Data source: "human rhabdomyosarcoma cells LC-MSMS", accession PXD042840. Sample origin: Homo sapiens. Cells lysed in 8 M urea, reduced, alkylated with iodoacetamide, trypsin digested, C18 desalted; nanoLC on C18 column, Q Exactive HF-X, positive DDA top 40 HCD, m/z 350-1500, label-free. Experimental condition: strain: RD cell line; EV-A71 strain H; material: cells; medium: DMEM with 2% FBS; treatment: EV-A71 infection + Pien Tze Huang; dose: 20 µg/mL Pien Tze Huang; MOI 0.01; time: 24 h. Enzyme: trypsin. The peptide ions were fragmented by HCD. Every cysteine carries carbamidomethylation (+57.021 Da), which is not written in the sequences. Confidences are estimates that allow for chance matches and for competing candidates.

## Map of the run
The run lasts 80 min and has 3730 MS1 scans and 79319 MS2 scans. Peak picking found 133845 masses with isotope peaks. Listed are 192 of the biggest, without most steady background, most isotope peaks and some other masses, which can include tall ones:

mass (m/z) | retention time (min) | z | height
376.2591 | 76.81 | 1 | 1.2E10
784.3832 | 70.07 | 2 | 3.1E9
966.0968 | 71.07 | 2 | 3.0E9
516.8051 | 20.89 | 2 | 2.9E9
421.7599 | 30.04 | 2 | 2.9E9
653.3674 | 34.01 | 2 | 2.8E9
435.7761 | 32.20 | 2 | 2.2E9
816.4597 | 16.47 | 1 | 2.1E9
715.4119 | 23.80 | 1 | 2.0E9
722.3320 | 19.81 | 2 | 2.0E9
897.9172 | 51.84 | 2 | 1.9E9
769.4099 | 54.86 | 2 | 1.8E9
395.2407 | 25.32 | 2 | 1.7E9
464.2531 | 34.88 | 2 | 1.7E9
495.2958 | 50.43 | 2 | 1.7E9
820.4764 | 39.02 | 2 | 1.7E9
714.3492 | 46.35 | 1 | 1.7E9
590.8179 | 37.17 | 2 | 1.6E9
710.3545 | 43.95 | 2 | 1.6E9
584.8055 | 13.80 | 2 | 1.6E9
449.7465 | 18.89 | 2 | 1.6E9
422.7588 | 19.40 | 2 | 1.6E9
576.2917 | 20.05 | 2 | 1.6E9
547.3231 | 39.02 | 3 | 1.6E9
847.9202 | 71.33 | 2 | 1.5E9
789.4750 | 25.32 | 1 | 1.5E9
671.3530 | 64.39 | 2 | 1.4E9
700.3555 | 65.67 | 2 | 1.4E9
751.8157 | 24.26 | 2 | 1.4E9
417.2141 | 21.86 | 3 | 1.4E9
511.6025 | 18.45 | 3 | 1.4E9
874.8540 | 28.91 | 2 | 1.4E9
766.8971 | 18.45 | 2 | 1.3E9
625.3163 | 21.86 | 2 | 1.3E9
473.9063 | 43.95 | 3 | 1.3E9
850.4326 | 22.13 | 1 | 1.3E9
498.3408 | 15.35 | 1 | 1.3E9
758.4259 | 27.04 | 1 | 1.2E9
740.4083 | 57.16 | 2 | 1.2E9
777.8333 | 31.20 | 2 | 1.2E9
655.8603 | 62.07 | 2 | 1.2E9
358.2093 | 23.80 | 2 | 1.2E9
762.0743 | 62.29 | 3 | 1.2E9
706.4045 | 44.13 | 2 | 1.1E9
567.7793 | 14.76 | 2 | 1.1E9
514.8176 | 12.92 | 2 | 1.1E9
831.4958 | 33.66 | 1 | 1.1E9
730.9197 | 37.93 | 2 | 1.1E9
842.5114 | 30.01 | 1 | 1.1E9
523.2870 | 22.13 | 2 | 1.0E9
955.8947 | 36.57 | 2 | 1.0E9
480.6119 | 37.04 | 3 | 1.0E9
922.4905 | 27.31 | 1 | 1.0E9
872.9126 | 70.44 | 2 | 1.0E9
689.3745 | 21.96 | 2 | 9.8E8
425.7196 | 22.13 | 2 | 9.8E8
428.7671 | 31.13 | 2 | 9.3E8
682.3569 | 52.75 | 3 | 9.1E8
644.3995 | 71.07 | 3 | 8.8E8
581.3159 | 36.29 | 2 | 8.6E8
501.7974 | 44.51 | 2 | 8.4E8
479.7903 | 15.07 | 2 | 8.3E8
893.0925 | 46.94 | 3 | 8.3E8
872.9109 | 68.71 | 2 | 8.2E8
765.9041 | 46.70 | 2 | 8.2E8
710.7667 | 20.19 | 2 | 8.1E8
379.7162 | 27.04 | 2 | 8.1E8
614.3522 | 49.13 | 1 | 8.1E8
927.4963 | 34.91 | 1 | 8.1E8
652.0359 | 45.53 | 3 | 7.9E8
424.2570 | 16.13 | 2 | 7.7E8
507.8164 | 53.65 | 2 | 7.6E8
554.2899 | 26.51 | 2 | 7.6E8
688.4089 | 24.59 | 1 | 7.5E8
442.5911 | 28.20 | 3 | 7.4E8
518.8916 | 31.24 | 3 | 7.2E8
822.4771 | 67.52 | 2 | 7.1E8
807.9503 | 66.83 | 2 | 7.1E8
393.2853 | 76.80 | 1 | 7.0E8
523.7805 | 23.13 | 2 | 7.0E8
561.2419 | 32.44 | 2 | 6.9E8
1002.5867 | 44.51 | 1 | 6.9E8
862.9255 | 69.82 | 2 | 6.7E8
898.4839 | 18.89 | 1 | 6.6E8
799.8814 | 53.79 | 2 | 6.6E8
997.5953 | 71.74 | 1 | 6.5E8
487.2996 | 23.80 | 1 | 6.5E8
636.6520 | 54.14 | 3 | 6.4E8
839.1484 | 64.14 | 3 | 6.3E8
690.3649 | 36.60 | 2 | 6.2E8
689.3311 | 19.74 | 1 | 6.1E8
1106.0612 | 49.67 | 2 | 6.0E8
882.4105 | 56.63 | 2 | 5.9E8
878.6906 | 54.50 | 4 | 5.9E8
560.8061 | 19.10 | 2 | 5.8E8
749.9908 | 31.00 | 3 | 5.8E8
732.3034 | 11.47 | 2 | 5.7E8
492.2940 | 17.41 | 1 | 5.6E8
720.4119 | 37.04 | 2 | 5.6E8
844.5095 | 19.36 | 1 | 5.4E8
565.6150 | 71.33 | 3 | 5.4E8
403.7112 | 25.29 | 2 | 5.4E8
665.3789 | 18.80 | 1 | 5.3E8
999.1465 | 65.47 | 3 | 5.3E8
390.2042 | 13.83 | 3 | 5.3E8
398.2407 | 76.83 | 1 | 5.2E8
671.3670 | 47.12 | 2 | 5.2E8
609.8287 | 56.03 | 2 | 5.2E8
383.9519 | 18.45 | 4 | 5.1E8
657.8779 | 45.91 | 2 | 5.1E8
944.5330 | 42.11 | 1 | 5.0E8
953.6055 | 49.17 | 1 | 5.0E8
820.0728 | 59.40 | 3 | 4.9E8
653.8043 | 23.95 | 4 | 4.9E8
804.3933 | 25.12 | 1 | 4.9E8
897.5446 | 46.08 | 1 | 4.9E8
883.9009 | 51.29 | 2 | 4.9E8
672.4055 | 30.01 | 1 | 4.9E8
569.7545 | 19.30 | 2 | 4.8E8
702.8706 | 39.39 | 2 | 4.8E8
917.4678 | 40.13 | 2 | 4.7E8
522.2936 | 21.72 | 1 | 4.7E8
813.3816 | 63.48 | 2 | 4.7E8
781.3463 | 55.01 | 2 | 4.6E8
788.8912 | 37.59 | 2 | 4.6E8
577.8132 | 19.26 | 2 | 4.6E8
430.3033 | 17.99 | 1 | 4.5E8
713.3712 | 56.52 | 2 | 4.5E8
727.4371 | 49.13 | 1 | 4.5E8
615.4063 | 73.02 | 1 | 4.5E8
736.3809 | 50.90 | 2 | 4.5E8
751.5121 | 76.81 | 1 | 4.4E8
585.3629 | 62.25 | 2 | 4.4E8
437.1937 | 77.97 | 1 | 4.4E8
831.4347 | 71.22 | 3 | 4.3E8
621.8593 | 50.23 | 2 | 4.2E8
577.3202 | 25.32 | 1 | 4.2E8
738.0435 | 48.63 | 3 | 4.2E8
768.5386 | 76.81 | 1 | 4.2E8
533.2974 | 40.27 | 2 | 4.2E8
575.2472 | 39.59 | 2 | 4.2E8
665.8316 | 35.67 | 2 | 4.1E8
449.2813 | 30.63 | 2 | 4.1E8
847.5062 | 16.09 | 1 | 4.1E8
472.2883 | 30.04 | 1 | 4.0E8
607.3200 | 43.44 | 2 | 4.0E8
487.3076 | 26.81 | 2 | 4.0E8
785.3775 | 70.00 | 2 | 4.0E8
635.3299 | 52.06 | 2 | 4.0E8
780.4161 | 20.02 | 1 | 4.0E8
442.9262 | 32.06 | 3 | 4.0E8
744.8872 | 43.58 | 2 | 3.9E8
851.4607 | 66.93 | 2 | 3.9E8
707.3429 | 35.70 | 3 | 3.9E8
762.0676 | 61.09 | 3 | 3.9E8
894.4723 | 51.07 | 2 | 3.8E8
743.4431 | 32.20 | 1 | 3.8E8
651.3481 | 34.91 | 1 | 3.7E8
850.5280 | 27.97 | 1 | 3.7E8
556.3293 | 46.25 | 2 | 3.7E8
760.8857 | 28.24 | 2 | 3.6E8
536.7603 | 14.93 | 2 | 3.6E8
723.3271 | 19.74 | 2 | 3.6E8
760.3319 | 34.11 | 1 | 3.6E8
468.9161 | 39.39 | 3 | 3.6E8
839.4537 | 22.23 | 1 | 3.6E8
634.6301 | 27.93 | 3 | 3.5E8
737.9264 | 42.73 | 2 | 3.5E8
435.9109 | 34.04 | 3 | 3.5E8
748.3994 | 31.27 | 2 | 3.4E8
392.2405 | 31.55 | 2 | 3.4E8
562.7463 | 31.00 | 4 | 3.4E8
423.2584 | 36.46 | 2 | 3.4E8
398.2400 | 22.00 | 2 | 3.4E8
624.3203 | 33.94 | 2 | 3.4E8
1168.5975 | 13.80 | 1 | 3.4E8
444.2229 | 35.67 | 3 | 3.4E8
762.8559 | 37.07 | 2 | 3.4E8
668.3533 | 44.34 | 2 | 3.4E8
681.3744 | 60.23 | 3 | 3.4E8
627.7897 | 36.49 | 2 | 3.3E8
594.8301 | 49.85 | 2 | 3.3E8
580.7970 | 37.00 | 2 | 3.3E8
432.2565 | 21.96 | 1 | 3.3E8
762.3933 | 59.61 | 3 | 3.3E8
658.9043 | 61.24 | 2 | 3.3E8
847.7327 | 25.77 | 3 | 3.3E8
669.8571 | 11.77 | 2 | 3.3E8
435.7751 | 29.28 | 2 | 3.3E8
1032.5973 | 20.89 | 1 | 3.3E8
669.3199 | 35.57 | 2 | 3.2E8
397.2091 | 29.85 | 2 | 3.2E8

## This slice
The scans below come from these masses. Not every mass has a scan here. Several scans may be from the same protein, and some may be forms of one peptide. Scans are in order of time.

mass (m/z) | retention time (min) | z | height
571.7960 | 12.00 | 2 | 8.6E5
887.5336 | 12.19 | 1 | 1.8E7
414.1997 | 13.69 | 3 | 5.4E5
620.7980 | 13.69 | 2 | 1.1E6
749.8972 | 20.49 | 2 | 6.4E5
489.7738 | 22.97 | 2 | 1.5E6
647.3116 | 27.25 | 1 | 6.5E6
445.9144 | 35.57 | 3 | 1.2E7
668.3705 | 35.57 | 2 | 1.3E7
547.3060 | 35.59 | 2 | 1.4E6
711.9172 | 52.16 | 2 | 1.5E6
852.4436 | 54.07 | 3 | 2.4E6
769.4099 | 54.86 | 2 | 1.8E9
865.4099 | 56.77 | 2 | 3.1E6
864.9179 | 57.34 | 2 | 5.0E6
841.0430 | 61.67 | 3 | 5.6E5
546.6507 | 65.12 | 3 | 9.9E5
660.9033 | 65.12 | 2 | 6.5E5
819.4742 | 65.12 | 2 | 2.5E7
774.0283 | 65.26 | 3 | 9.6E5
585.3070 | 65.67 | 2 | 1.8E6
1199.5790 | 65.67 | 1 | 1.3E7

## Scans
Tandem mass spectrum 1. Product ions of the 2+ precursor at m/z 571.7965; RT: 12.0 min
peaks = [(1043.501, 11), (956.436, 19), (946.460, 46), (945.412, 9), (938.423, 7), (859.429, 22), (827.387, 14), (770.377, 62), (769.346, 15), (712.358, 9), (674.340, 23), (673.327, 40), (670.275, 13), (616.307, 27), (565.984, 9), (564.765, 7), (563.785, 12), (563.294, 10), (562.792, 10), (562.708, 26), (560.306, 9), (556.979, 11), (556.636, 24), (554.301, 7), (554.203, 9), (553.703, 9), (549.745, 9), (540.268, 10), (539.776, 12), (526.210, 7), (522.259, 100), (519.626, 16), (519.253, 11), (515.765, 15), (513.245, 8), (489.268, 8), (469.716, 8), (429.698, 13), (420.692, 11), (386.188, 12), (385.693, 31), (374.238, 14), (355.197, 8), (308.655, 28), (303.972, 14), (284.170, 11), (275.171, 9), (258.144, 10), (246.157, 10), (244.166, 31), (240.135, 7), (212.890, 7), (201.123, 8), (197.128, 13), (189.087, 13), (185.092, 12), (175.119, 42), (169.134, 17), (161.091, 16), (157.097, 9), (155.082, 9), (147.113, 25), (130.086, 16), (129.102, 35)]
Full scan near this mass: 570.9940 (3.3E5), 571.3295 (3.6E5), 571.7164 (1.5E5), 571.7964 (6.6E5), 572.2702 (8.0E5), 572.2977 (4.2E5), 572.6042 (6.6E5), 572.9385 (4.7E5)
Fragment annotation: 147.11 [y1 +K], 275.17 [y2 +Q], 374.24 [y3 +V], 489.27 [y4 +D], 560.31 [y5 +A], 674.34 [y6 +N], 859.43 [y8 +GQ], 946.46 [y9 +S], 1043.50 [y10 +P], 522.26 [y10 2+], 197.13 [b2 +VP], 769.35 [b8], 129.10 [y1-H2O], 130.09 [y1-NH3], 258.14 [y2-NH3], 513.25 [y10-H2O 2+], 169.13 [a2], 562.79 [prec-H2O 2+], 563.29 [prec-H2O 2+ 13C]
Best hit: VPSGQNADVQK
Est. probability: 99%
Protein: N-alpha-acetyltransferase 50 (NAA50, Q9GZZ1)

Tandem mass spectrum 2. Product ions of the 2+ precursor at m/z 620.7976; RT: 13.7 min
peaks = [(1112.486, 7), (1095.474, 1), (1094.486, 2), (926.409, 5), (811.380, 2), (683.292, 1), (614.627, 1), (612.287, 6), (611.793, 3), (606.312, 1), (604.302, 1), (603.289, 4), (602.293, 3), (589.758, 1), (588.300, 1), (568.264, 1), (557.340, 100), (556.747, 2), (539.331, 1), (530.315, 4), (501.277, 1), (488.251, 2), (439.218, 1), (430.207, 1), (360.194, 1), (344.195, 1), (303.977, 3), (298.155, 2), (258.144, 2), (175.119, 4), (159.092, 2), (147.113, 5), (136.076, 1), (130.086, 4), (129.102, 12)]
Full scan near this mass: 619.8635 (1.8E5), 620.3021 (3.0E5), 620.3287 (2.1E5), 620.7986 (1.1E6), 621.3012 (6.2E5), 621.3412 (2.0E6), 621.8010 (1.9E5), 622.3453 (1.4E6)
Fragment annotation: 147.11 [y1 +K], 439.22 [y3 +YE], 568.26 [y4 +E], 683.29 [y5 +D], 811.38 [y6 +K], 926.41 [y7 +D], 1112.49 [y8 +W], 556.75 [y8 2+], 430.21 [b3 +KWD], 1094.49 [b8], 129.10 [y1-H2O], 130.09 [y1-NH3], 258.14 [y2-H2O], 1095.47 [y8-NH3], 298.16 [b2-NH3], 611.79 [prec-H2O 2+], 612.29 [prec-NH3 2+], 136.08 [imm. Y], 159.09 [imm. W]
Best hit: KWDKDEYEK
Est. probability: 99%
Protein: Zinc finger matrin-type protein 2 (ZMAT2, Q96NC0)

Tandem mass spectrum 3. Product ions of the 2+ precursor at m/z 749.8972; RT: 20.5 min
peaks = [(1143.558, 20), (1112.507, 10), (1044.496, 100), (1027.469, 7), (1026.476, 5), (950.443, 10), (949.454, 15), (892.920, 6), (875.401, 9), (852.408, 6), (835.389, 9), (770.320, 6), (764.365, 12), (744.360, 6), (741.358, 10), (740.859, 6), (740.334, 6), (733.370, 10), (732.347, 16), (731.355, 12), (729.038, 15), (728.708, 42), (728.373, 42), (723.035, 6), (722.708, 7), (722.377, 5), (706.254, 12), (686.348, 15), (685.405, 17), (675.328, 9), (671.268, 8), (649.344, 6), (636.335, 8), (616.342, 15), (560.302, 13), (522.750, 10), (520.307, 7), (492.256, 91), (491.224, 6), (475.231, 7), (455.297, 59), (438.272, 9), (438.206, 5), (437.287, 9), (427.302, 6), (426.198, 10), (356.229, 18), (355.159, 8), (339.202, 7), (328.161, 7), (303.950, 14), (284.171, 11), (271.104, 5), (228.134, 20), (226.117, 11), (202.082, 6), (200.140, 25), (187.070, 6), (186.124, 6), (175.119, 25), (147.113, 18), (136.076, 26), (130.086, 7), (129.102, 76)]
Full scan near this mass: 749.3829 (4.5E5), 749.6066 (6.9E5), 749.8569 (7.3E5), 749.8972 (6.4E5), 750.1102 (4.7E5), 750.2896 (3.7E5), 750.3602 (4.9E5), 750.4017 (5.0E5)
Fragment annotation: 147.11 [y1 +K], 560.30 [y5], 675.33 [y6 +N(deam)], 1044.50 [y10], 522.75 [y10 2+], 1143.56 [y11 +V], 636.34 [y12 2+ +K], 228.13 [b2 +NL], 356.23 [b3 +K], 455.30 [b4 +V], 129.10 [y1-H2O], 130.09 [y1-NH3], 1026.48 [y10-H2O], 1027.47 [y10-NH3], 339.20 [b3-NH3], 437.29 [b4-H2O], 438.27 [b4-NH3], 200.14 [a2], 427.30 [a4]
Best hit: NLKVPSGQN(deam)ADVQK
Est. probability: 90%
Protein: N-alpha-acetyltransferase 50 (NAA50, Q9GZZ1)

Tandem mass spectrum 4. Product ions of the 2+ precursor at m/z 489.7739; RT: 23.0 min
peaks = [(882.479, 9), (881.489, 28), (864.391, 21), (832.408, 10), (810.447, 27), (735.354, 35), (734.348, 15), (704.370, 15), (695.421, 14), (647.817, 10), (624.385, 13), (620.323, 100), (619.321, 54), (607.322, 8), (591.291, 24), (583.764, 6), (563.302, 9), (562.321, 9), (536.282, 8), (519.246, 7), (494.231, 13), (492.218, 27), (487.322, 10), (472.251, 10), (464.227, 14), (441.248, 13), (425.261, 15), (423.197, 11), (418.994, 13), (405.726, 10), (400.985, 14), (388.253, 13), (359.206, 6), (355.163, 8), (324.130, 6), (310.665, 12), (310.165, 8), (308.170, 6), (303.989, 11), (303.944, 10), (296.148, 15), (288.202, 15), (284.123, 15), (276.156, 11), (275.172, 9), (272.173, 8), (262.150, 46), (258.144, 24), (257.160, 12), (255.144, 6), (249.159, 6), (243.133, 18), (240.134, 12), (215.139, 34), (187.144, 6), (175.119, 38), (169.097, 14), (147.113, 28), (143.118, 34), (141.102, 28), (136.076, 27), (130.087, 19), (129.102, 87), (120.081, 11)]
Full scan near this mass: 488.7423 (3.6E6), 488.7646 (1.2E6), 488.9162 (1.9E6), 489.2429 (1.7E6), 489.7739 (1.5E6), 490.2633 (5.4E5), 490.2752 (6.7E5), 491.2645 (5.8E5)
Fragment annotation: 147.11 [y1 +K], 275.17 [y2 +Q], 388.25 [y3 +L], 487.32 [y4 +V], 624.39 [y5 +H], 695.42 [y6 +A], 810.45 [y7 +D], 405.73 [y7 2+], 881.49 [y8 +A], 441.25 [y8 2+], 169.10 [b2 +PA], 284.12 [b3 +D], 355.16 [b4 +A], 492.22 [b5 +H], 591.29 [b6 +V], 296.15 [b6 2+], 704.37 [b7 +L], 129.10 [y1-H2O], 130.09 [y1-NH3], 257.16 [y2-H2O], 258.14 [y2-NH3], 141.10 [a2], 464.23 [a5], 308.17 [internal-AHV], 324.13 [internal-DAH], 423.20 [internal-DAHV]
Best hit: PADAHVLQK
Est. probability: 99%
Protein: N-alpha-acetyltransferase 50 (NAA50, Q9GZZ1)

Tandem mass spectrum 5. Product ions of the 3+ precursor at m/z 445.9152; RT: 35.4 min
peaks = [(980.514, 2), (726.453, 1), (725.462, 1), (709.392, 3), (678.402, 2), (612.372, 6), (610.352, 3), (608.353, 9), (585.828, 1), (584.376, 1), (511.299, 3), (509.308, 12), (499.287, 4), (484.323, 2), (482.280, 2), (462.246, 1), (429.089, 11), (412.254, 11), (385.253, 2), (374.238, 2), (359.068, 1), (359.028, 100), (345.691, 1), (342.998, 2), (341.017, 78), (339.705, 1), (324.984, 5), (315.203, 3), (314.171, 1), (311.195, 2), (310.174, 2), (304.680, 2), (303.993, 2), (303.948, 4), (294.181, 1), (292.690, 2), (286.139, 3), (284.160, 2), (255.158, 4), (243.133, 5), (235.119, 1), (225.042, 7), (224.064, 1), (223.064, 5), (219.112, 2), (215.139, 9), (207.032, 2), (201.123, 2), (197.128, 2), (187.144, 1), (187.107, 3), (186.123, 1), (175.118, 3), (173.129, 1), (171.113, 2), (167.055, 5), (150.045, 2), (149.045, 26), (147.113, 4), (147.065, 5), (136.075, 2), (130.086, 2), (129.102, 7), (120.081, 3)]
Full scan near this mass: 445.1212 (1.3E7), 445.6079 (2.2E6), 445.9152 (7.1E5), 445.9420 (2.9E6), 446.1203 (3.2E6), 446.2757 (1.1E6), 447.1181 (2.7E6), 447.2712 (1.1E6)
Fragment annotation: 147.11 [y1 +K], 374.24 [y3 +NI], 511.30 [y4 +H], 608.35 [y5 +P], 304.68 [y5 2+], 709.39 [y6 +T], 462.25 [y8 2+ +DV], 980.51 [y9 +G], 243.13 [b2 +IE], 129.10 [y1-H2O], 130.09 [y1-NH3], 215.14 [a2]
Best hit: IELGDVTPHNIK
Est. probability: 90%
Protein: N-alpha-acetyltransferase 50 (NAA50, Q9GZZ1)

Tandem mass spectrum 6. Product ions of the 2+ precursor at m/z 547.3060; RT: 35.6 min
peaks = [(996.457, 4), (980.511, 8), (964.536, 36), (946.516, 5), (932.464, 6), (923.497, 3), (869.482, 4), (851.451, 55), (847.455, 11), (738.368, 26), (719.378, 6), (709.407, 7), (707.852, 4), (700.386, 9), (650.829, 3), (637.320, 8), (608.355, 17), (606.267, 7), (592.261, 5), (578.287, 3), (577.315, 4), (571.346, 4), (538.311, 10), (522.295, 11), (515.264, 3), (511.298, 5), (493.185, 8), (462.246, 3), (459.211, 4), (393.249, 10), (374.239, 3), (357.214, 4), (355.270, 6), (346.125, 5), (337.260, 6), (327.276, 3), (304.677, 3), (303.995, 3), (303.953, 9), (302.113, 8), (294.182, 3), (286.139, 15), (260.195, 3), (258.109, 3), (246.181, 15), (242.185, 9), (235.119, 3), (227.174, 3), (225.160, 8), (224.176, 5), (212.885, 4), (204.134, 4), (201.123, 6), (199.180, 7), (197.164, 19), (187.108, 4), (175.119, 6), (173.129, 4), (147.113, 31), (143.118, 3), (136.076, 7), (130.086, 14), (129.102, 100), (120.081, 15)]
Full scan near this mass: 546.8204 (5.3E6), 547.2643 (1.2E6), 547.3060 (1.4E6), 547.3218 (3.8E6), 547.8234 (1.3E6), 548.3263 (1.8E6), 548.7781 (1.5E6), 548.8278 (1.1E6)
Against scan 5, this peptide measures about 242.13 Da lighter. Shared peaks include that scan's y1, y3, y4, y5, y5 2+, y6, y8 2+ and y9.
Fragment annotation: 147.11 [y1 +K], 260.20 [y2 +I], 374.24 [y3 +N], 511.30 [y4 +H], 608.36 [y5 +P], 304.68 [y5 2+], 709.41 [y6 +T], 923.50 [y8 +DV], 462.25 [y8 2+], 980.51 [y9 +G], 286.14 [b3 +LGD], 129.10 [y1-H2O], 130.09 [y1-NH3], 242.19 [y2-H2O], 357.21 [y3-NH3], 143.12 [a2]
Best hit: LGDVTPHNIK
Est. probability: 99%
Protein: N-alpha-acetyltransferase 50 (NAA50, Q9GZZ1)

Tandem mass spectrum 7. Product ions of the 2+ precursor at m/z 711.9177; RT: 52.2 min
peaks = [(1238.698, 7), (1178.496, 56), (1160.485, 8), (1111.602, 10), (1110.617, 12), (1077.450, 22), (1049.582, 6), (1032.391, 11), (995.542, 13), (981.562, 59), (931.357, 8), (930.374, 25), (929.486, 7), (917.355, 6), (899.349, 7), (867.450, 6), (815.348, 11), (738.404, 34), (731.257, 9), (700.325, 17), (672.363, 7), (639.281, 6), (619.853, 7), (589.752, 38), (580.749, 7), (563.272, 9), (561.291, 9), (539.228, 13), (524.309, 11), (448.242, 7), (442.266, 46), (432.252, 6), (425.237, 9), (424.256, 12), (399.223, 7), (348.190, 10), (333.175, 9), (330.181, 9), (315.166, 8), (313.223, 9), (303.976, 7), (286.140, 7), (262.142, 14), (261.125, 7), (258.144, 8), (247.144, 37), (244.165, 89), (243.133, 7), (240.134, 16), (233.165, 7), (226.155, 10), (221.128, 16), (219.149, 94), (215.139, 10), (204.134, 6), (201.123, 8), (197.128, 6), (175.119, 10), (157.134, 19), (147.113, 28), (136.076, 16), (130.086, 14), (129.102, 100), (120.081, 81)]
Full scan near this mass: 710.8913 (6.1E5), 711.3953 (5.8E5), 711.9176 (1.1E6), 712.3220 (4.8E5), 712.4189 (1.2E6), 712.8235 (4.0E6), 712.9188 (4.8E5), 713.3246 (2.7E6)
Fragment annotation: 147.11 [y1 +K], 244.17 [y2 +P], 672.36 [y6], 981.56 [y9 +PLV], 1238.70 [y11 +KE], 619.85 [y11 2+], 313.22 [b3 +AIK], 442.27 [b4 +E], 129.10 [y1-H2O], 130.09 [y1-NH3], 226.16 [y2-H2O], 424.26 [b4-H2O], 425.24 [b4-NH3], 524.31 [b10-NH3 2+], 157.13 [a2]
Best hit: AIKEPLVDVVDPK
Est. probability: 99%
Protein: Protein arginine N-methyltransferase 1 (PRMT1, Q99873)

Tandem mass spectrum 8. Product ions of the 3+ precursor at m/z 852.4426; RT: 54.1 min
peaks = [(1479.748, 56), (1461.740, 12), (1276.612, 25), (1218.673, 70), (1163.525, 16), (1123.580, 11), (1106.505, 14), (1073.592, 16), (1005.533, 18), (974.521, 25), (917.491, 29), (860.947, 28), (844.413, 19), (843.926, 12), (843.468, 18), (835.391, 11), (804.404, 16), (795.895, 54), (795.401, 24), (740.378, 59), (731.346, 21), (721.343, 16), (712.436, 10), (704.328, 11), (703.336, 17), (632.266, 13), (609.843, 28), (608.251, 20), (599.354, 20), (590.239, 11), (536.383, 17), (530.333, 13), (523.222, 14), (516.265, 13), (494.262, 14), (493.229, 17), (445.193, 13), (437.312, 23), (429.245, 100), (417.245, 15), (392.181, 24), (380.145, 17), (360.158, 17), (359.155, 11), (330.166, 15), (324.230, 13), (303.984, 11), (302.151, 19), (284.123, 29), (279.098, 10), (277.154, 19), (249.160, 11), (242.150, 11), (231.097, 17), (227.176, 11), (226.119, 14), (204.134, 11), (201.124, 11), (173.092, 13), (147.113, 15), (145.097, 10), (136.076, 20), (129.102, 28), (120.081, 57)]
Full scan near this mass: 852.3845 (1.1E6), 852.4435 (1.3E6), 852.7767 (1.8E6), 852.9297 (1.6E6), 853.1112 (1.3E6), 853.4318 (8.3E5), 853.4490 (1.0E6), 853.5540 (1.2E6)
Fragment annotation: 147.11 [y1 +K], 494.26 [y4 +PYS], 1123.58 [y10], 1479.75 [y14], 740.38 [y14 2+], 804.40 [y15 2+ +Q], 860.95 [y16 2+ +I], 917.49 [y17 2+ +L], 173.09 [b2 +AT], 129.10 [y1-H2O], 1461.74 [y14-H2O], 795.40 [y15-H2O 2+], 795.90 [y15-NH3 2+], 302.15 [b3-H2O], 704.33 [b7-H2O], 145.10 [a2], 120.08 [imm. F], 136.08 [imm. Y]
Best hit: ATFSDSLLIQPTSAGSTDRLPYSK
Est. probability: 90%
Protein: Isoform 4 of Microtubule-associated protein 2 (MAP2, P11137-4)

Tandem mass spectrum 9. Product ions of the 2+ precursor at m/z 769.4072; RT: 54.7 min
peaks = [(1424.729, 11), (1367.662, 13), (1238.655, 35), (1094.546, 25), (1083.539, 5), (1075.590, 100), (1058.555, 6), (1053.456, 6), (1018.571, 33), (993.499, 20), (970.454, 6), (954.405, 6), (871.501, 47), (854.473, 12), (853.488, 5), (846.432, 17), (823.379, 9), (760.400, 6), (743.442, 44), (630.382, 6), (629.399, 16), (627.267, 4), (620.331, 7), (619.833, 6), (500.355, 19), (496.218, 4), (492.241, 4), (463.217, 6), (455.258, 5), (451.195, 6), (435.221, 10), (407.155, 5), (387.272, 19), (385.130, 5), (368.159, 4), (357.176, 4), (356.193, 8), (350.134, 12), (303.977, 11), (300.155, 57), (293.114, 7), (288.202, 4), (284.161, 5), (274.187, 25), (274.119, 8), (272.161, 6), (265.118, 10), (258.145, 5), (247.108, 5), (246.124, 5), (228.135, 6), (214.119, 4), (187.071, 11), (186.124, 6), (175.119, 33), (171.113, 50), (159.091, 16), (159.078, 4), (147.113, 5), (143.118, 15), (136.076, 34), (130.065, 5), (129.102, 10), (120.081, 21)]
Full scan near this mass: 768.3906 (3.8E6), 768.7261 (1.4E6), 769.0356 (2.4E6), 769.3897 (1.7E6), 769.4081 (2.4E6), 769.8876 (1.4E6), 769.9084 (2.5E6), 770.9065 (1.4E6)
Fragment annotation: 147.11 [y1 +K], 627.27 [y5], 823.38 [y7 +PV], 970.45 [y8 +F], 1083.54 [y9 +I], 228.14 [b2 +LN], 356.19 [b3 +Q], 455.26 [b4 +V], 129.10 [y1-H2O], 760.40 [prec-H2O 2+], 120.08 [imm. F], 136.08 [imm. Y]
Best hit: LNQVIFPVSYN(deam)DK
Est. probability: 60%
Protein: N-alpha-acetyltransferase 50 (NAA50, Q9GZZ1), if the peptide is right

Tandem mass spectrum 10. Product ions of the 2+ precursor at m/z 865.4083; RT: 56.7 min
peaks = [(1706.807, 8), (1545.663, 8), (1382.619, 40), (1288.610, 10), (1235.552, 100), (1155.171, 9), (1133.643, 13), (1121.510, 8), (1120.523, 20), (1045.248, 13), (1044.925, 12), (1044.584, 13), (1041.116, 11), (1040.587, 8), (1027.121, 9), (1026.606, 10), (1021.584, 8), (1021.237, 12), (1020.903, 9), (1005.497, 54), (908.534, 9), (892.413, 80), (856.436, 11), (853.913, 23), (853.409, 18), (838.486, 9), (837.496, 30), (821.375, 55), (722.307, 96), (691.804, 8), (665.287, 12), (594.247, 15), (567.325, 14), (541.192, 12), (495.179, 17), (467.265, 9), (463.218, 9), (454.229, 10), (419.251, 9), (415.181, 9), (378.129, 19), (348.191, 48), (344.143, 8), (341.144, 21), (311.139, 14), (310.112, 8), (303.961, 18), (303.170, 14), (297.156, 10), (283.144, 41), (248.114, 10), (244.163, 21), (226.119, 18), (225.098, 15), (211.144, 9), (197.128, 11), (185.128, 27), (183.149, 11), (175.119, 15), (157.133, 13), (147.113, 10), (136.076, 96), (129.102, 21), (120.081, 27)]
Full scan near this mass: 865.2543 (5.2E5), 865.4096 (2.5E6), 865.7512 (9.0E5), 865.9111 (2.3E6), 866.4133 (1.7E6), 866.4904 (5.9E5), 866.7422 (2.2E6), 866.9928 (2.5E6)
Fragment annotation: 175.12 [y1 +R], 495.18 [y3 +CC], 594.25 [y4 +V], 665.29 [y5 +A], 722.31 [y6 +G], 821.38 [y7 +V], 892.41 [y8 +A], 1005.50 [y9 +I], 1120.52 [y10 +D], 1235.55 [y11 +N(deam)], 1382.62 [y12 +F], 185.13 [b2 +LA], 348.19 [b3 +Y], 157.13 [a2], 283.14 [internal-YF-CO], 311.14 [internal-YF], 344.14 [internal-N(deam)DI], 378.13 [internal-FN(deam)D], 415.18 [internal-N(deam)DIA], 541.19 [internal-YFN(deam)D], 120.08 [imm. F], 136.08 [imm. Y]
Best hit: LAYFN(deam)DIAVGAVCCR
Est. probability: 99%
Protein: N-alpha-acetyltransferase 50 (NAA50, Q9GZZ1)

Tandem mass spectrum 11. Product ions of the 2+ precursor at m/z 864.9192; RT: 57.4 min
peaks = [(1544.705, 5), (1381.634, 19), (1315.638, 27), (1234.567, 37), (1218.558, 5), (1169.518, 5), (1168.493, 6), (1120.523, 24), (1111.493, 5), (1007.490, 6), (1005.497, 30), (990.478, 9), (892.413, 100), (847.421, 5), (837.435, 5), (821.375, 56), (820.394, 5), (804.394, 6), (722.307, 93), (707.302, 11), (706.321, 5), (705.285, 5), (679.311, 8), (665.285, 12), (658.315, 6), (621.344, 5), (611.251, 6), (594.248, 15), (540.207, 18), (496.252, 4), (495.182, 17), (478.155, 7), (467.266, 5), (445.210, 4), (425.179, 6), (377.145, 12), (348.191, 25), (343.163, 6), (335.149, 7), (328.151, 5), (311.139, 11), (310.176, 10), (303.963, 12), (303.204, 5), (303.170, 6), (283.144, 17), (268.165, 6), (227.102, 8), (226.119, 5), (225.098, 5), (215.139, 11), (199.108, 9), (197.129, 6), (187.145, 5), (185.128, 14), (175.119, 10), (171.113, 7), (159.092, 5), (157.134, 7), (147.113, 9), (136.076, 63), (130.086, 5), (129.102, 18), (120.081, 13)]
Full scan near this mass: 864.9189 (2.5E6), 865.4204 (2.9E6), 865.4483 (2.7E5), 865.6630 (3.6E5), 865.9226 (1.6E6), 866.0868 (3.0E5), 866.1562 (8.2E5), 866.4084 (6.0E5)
Against scan 10, the neutral mass is about 0.98 Da lighter. Recurring here: that scan's y3, y4, y5, y6, y7, y8, y9 and y10. Moved by the same mass: that scan's y11 to 1234.57, y12 to 1381.63.
Fragment annotation: 175.12 [y1 +R], 335.15 [y2 +C], 495.18 [y3 +C], 594.25 [y4 +V], 665.29 [y5 +A], 722.31 [y6 +G], 821.38 [y7 +V], 892.41 [y8 +A], 1005.50 [y9 +I], 1120.52 [y10 +D], 1234.57 [y11 +N], 1381.63 [y12 +F], 1544.71 [y13 +Y], 185.13 [b2 +LA], 348.19 [b3 +Y], 478.16 [y3-NH3], 705.29 [y6-NH3], 706.32 [b6-H2O], 707.30 [b6-NH3], 820.39 [b7-NH3], 157.13 [a2], 171.11 [internal-AV], 283.14 [internal-YF-CO], 311.14 [internal-YF], 343.16 [internal-NDI], 377.15 [internal-FND], 425.18 [internal-YFN], 540.21 [internal-YFND], 120.08 [imm. F], 136.08 [imm. Y]
Best hit: LAYFNDIAVGAVCCR
Est. probability: 99%
Protein: N-alpha-acetyltransferase 50 (NAA50, Q9GZZ1)

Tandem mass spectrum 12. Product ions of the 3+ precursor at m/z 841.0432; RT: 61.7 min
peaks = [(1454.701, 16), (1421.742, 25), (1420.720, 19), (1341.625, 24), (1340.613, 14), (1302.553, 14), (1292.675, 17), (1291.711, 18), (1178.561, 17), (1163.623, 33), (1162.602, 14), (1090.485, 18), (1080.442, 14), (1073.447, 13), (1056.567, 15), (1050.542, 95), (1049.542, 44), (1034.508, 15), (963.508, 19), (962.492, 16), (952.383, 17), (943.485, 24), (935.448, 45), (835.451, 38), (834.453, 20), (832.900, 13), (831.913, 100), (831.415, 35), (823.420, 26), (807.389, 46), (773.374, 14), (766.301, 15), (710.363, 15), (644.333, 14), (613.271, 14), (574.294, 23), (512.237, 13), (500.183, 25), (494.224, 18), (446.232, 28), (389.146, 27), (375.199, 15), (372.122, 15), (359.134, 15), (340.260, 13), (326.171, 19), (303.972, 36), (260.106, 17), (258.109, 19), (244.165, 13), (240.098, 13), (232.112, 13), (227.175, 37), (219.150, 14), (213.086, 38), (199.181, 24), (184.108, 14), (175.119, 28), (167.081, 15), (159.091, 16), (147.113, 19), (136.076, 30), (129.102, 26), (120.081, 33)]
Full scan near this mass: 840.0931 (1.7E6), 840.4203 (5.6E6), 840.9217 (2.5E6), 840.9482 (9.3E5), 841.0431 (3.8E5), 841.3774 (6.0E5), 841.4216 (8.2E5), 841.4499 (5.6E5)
Fragment annotation: 175.12 [y1 +R], 766.30 [y6], 952.38 [y7 +W], 1080.44 [y8 +Q], 136.08 [imm. Y], 159.09 [imm. W]
Best hit: YYGLDTKWGDIEQWMEDSER
Est. probability: 60%
Protein: Isoform 4 of Leucine-rich repeat flightless-interacting protein 1 (LRRFIP1, Q32MZ4-4), if the peptide is right
Likely interfering peptide: QMEQISQFLQAAER/2 at m/z 839.92, with 260.11 [b2], 375.20 [y3], 389.15 [b3], 574.29 [y5], 1049.54 [y9]

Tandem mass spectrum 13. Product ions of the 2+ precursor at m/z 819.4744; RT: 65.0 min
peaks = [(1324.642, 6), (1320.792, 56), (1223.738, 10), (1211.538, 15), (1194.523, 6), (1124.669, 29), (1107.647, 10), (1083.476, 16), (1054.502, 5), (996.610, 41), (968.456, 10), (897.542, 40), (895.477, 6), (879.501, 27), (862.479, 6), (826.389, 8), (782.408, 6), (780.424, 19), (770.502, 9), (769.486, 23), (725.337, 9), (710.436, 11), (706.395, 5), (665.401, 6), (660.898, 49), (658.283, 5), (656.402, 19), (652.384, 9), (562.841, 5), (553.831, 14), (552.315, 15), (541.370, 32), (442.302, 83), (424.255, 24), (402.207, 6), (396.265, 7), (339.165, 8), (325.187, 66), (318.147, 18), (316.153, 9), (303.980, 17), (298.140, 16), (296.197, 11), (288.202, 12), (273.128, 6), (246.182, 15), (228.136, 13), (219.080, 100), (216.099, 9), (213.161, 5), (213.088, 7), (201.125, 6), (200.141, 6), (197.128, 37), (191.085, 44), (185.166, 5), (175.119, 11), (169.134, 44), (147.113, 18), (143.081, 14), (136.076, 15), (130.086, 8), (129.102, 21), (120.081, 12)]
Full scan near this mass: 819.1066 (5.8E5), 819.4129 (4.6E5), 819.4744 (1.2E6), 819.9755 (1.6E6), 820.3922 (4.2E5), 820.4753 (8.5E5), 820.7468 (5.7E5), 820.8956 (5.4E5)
Fragment annotation: 147.11 [y1 +K], 246.18 [y2 +V], 442.30 [y4 +PV], 541.37 [y5 +V], 656.40 [y6 +D], 769.49 [y7 +L], 897.54 [y8 +Q], 996.61 [y9 +V], 1124.67 [y10 +Q], 562.84 [y10 2+], 1223.74 [y11 +V], 1320.79 [y12 +P], 660.90 [y12 2+], 710.44 [y13 2+ +V], 219.08 [b2 +SM], 318.15 [b3 +V], 129.10 [y1-H2O], 130.09 [y1-NH3], 1107.65 [y10-NH3], 553.83 [y10-H2O 2+], 652.38 [y12-NH3 2+], 191.09 [a2], 169.13 [internal-VP-CO], 197.13 [internal-VP], 200.14 [internal-VQ-CO], 228.14 [internal-VQ], 296.20 [internal-VPV], 325.19 [internal-PVQ], 424.26 [internal-VPVQ], 552.32 [internal-PVQVQ], 665.40 [internal-PVQVQL]
Best hit: SMVPVQVQLDVPVVK
Est. probability: 99%
Protein: Regulator of chromosome condensation (RCC1, P18754)

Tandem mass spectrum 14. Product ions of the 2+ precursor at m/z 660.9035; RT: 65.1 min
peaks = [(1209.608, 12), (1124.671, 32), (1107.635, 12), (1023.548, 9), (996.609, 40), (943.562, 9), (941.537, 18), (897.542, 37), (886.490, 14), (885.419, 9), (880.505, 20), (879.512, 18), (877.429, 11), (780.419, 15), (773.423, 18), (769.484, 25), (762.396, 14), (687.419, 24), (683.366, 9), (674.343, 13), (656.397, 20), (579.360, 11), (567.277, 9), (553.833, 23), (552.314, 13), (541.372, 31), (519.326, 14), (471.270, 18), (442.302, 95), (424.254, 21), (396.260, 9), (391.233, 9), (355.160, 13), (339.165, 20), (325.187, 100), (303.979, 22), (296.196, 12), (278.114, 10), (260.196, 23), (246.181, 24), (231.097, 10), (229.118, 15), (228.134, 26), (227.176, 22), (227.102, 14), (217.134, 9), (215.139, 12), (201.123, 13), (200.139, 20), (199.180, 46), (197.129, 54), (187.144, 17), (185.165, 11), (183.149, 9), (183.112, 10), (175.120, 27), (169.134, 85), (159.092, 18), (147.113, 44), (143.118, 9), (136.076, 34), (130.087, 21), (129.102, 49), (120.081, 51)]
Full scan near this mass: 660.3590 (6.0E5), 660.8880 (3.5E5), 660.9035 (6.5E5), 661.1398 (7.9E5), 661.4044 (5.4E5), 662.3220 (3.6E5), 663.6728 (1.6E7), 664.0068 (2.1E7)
Compared with scan 13, the neutral mass is about 317.14 Da lighter. The two peak together, so the shorter may have broken off the longer in the ion source. The peaks in common include that scan's y2, y4, y5, y6, y7, y8, y9 and y10.
Fragment annotation: 147.11 [y1 +K], 246.18 [y2 +V], 442.30 [y4 +PV], 541.37 [y5 +V], 656.40 [y6 +D], 769.48 [y7 +L], 897.54 [y8 +Q], 996.61 [y9 +V], 1124.67 [y10 +Q], 197.13 [b2 +PV], 325.19 [b3 +Q], 424.25 [b4 +V], 552.31 [b5 +Q], 780.42 [b7 +LD], 129.10 [y1-H2O], 130.09 [y1-NH3], 880.51 [y8-NH3], 1107.64 [y10-NH3], 553.83 [y10-H2O 2+], 169.13 [a2], 396.26 [a4], 200.14 [internal-VQ-CO], 201.12 [internal-LD-CO], 228.13 [internal-VQ], 229.12 [internal-LD], 296.20 [internal-VPV]
Best hit: PVQVQLDVPVVK
Est. probability: 99%
Protein: Regulator of chromosome condensation (RCC1, P18754)

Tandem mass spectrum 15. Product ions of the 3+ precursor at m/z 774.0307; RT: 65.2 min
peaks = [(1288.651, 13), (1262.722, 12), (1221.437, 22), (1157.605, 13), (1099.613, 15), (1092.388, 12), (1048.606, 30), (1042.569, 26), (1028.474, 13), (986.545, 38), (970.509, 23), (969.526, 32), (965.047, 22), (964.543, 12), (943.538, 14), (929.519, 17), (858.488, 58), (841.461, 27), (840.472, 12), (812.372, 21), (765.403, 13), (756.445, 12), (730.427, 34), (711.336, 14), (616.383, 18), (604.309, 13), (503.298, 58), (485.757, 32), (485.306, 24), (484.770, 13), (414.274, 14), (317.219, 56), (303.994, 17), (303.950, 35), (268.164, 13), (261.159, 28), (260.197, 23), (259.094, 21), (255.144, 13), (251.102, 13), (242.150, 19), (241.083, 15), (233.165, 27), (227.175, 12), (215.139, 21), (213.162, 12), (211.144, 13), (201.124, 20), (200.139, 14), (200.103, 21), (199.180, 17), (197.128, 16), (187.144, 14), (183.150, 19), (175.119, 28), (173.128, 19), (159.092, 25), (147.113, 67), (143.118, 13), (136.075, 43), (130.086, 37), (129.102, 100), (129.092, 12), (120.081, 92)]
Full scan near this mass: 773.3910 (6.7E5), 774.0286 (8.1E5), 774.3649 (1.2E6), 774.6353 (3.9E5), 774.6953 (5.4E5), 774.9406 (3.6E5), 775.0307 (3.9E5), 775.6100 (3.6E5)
Fragment annotation: 147.11 [y1 +K], 260.20 [y2 +L], 317.22 [y3 +G], 503.30 [y4 +W], 616.38 [y5 +L], 730.43 [y6 +N], 858.49 [y7 +Q], 986.55 [y8 +Q], 1099.61 [y9 +L], 200.10 [b3 +AAG], 1092.39 [b10], 1221.44 [b11 +E], 129.10 [y1-H2O], 130.09 [y1-NH3], 841.46 [y7-NH3], 969.53 [y8-NH3], 159.09 [imm. W]
Best hit: AAGMNMEEEEELQQNLWGLK
Est. probability: 99%
Protein: Translation initiation factor eIF2B subunit epsilon (EIF2B5, Q13144)

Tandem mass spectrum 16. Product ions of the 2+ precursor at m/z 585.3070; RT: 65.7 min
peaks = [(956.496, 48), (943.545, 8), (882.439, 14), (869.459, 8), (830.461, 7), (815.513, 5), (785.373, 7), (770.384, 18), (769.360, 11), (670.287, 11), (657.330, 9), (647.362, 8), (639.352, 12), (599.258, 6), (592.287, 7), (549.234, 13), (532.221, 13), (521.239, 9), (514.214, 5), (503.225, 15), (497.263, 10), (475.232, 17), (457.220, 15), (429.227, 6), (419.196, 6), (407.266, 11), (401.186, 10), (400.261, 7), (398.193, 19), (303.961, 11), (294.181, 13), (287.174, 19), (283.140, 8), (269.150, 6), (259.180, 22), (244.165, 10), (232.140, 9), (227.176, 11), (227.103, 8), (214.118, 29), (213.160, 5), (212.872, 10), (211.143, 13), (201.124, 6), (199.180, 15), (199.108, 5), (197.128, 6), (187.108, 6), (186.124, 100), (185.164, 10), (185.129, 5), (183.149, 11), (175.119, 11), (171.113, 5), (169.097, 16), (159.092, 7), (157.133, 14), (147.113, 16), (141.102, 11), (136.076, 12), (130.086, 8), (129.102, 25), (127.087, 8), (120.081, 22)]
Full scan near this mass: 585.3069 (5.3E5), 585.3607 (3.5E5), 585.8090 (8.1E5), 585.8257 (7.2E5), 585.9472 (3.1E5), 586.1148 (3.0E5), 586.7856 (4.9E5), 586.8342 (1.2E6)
Fragment annotation: 147.11 [y1 +K], 294.18 [y2 +F], 407.27 [y3 +I], 639.35 [y5 +TM], 770.38 [y6 +M], 869.46 [y7 +V], 956.50 [y8 +S], 214.12 [b2 +NV], 129.10 [y1-H2O], 130.09 [y1-NH3], 283.14 [b3-H2O], 186.12 [a2], 419.20 [internal-SVMT], 120.08 [imm. F]
Best hit: NVSVMTMIFK
Est. probability: 99%
Protein: Translation initiation factor eIF2B subunit epsilon (EIF2B5, Q13144)

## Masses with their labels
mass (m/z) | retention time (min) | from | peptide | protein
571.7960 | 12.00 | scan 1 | VPSGQNADVQK | NAA50
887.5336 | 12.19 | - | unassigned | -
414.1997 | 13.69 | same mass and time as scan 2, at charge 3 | KWDKDEYEK | ZMAT2
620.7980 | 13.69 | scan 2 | KWDKDEYEK | ZMAT2
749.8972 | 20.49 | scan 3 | NLKVPSGQN(deam)ADVQK | NAA50
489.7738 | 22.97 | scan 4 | PADAHVLQK | NAA50
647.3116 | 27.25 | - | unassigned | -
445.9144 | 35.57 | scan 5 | IELGDVTPHNIK | NAA50
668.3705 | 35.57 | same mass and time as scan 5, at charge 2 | IELGDVTPHNIK | NAA50
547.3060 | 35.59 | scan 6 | LGDVTPHNIK | NAA50
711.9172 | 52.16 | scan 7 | AIKEPLVDVVDPK | PRMT1
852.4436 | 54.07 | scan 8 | ATFSDSLLIQPTSAGSTDRLPYSK | MAP2
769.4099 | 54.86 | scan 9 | LNQVIFPVSYN(deam)DK (uncertain) | NAA50, if the peptide is right
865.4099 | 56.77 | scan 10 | LAYFN(deam)DIAVGAVCCR | NAA50
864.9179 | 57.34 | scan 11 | LAYFNDIAVGAVCCR | NAA50
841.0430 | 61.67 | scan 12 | YYGLDTKWGDIEQWMEDSER (uncertain) | LRRFIP1, if the peptide is right
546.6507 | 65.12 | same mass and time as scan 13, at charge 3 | SMVPVQVQLDVPVVK | RCC1
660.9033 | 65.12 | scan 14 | PVQVQLDVPVVK | RCC1
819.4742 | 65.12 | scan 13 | SMVPVQVQLDVPVVK | RCC1
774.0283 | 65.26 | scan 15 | AAGMNMEEEEELQQNLWGLK | EIF2B5
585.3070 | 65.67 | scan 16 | NVSVMTMIFK | EIF2B5
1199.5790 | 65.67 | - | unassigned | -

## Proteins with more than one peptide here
- Scans 1, 3, 4, 5, 6, 10 and 11: 6 peptides of N-alpha-acetyltransferase 50 (NAA50, Q9GZZ1). These scans cover residues 6-17, 48-62 and 144-166 of its 169 residues. Scan 9 may belong here too.
- Scans 13 and 14: 2 peptides of Regulator of chromosome condensation (RCC1, P18754). These scans cover residues 162-176 of its 421 residues.
- Scans 15 and 16: 2 peptides of Translation initiation factor eIF2B subunit epsilon (EIF2B5, Q13144). These scans cover residues 177-186 and 499-518 of its 721 residues.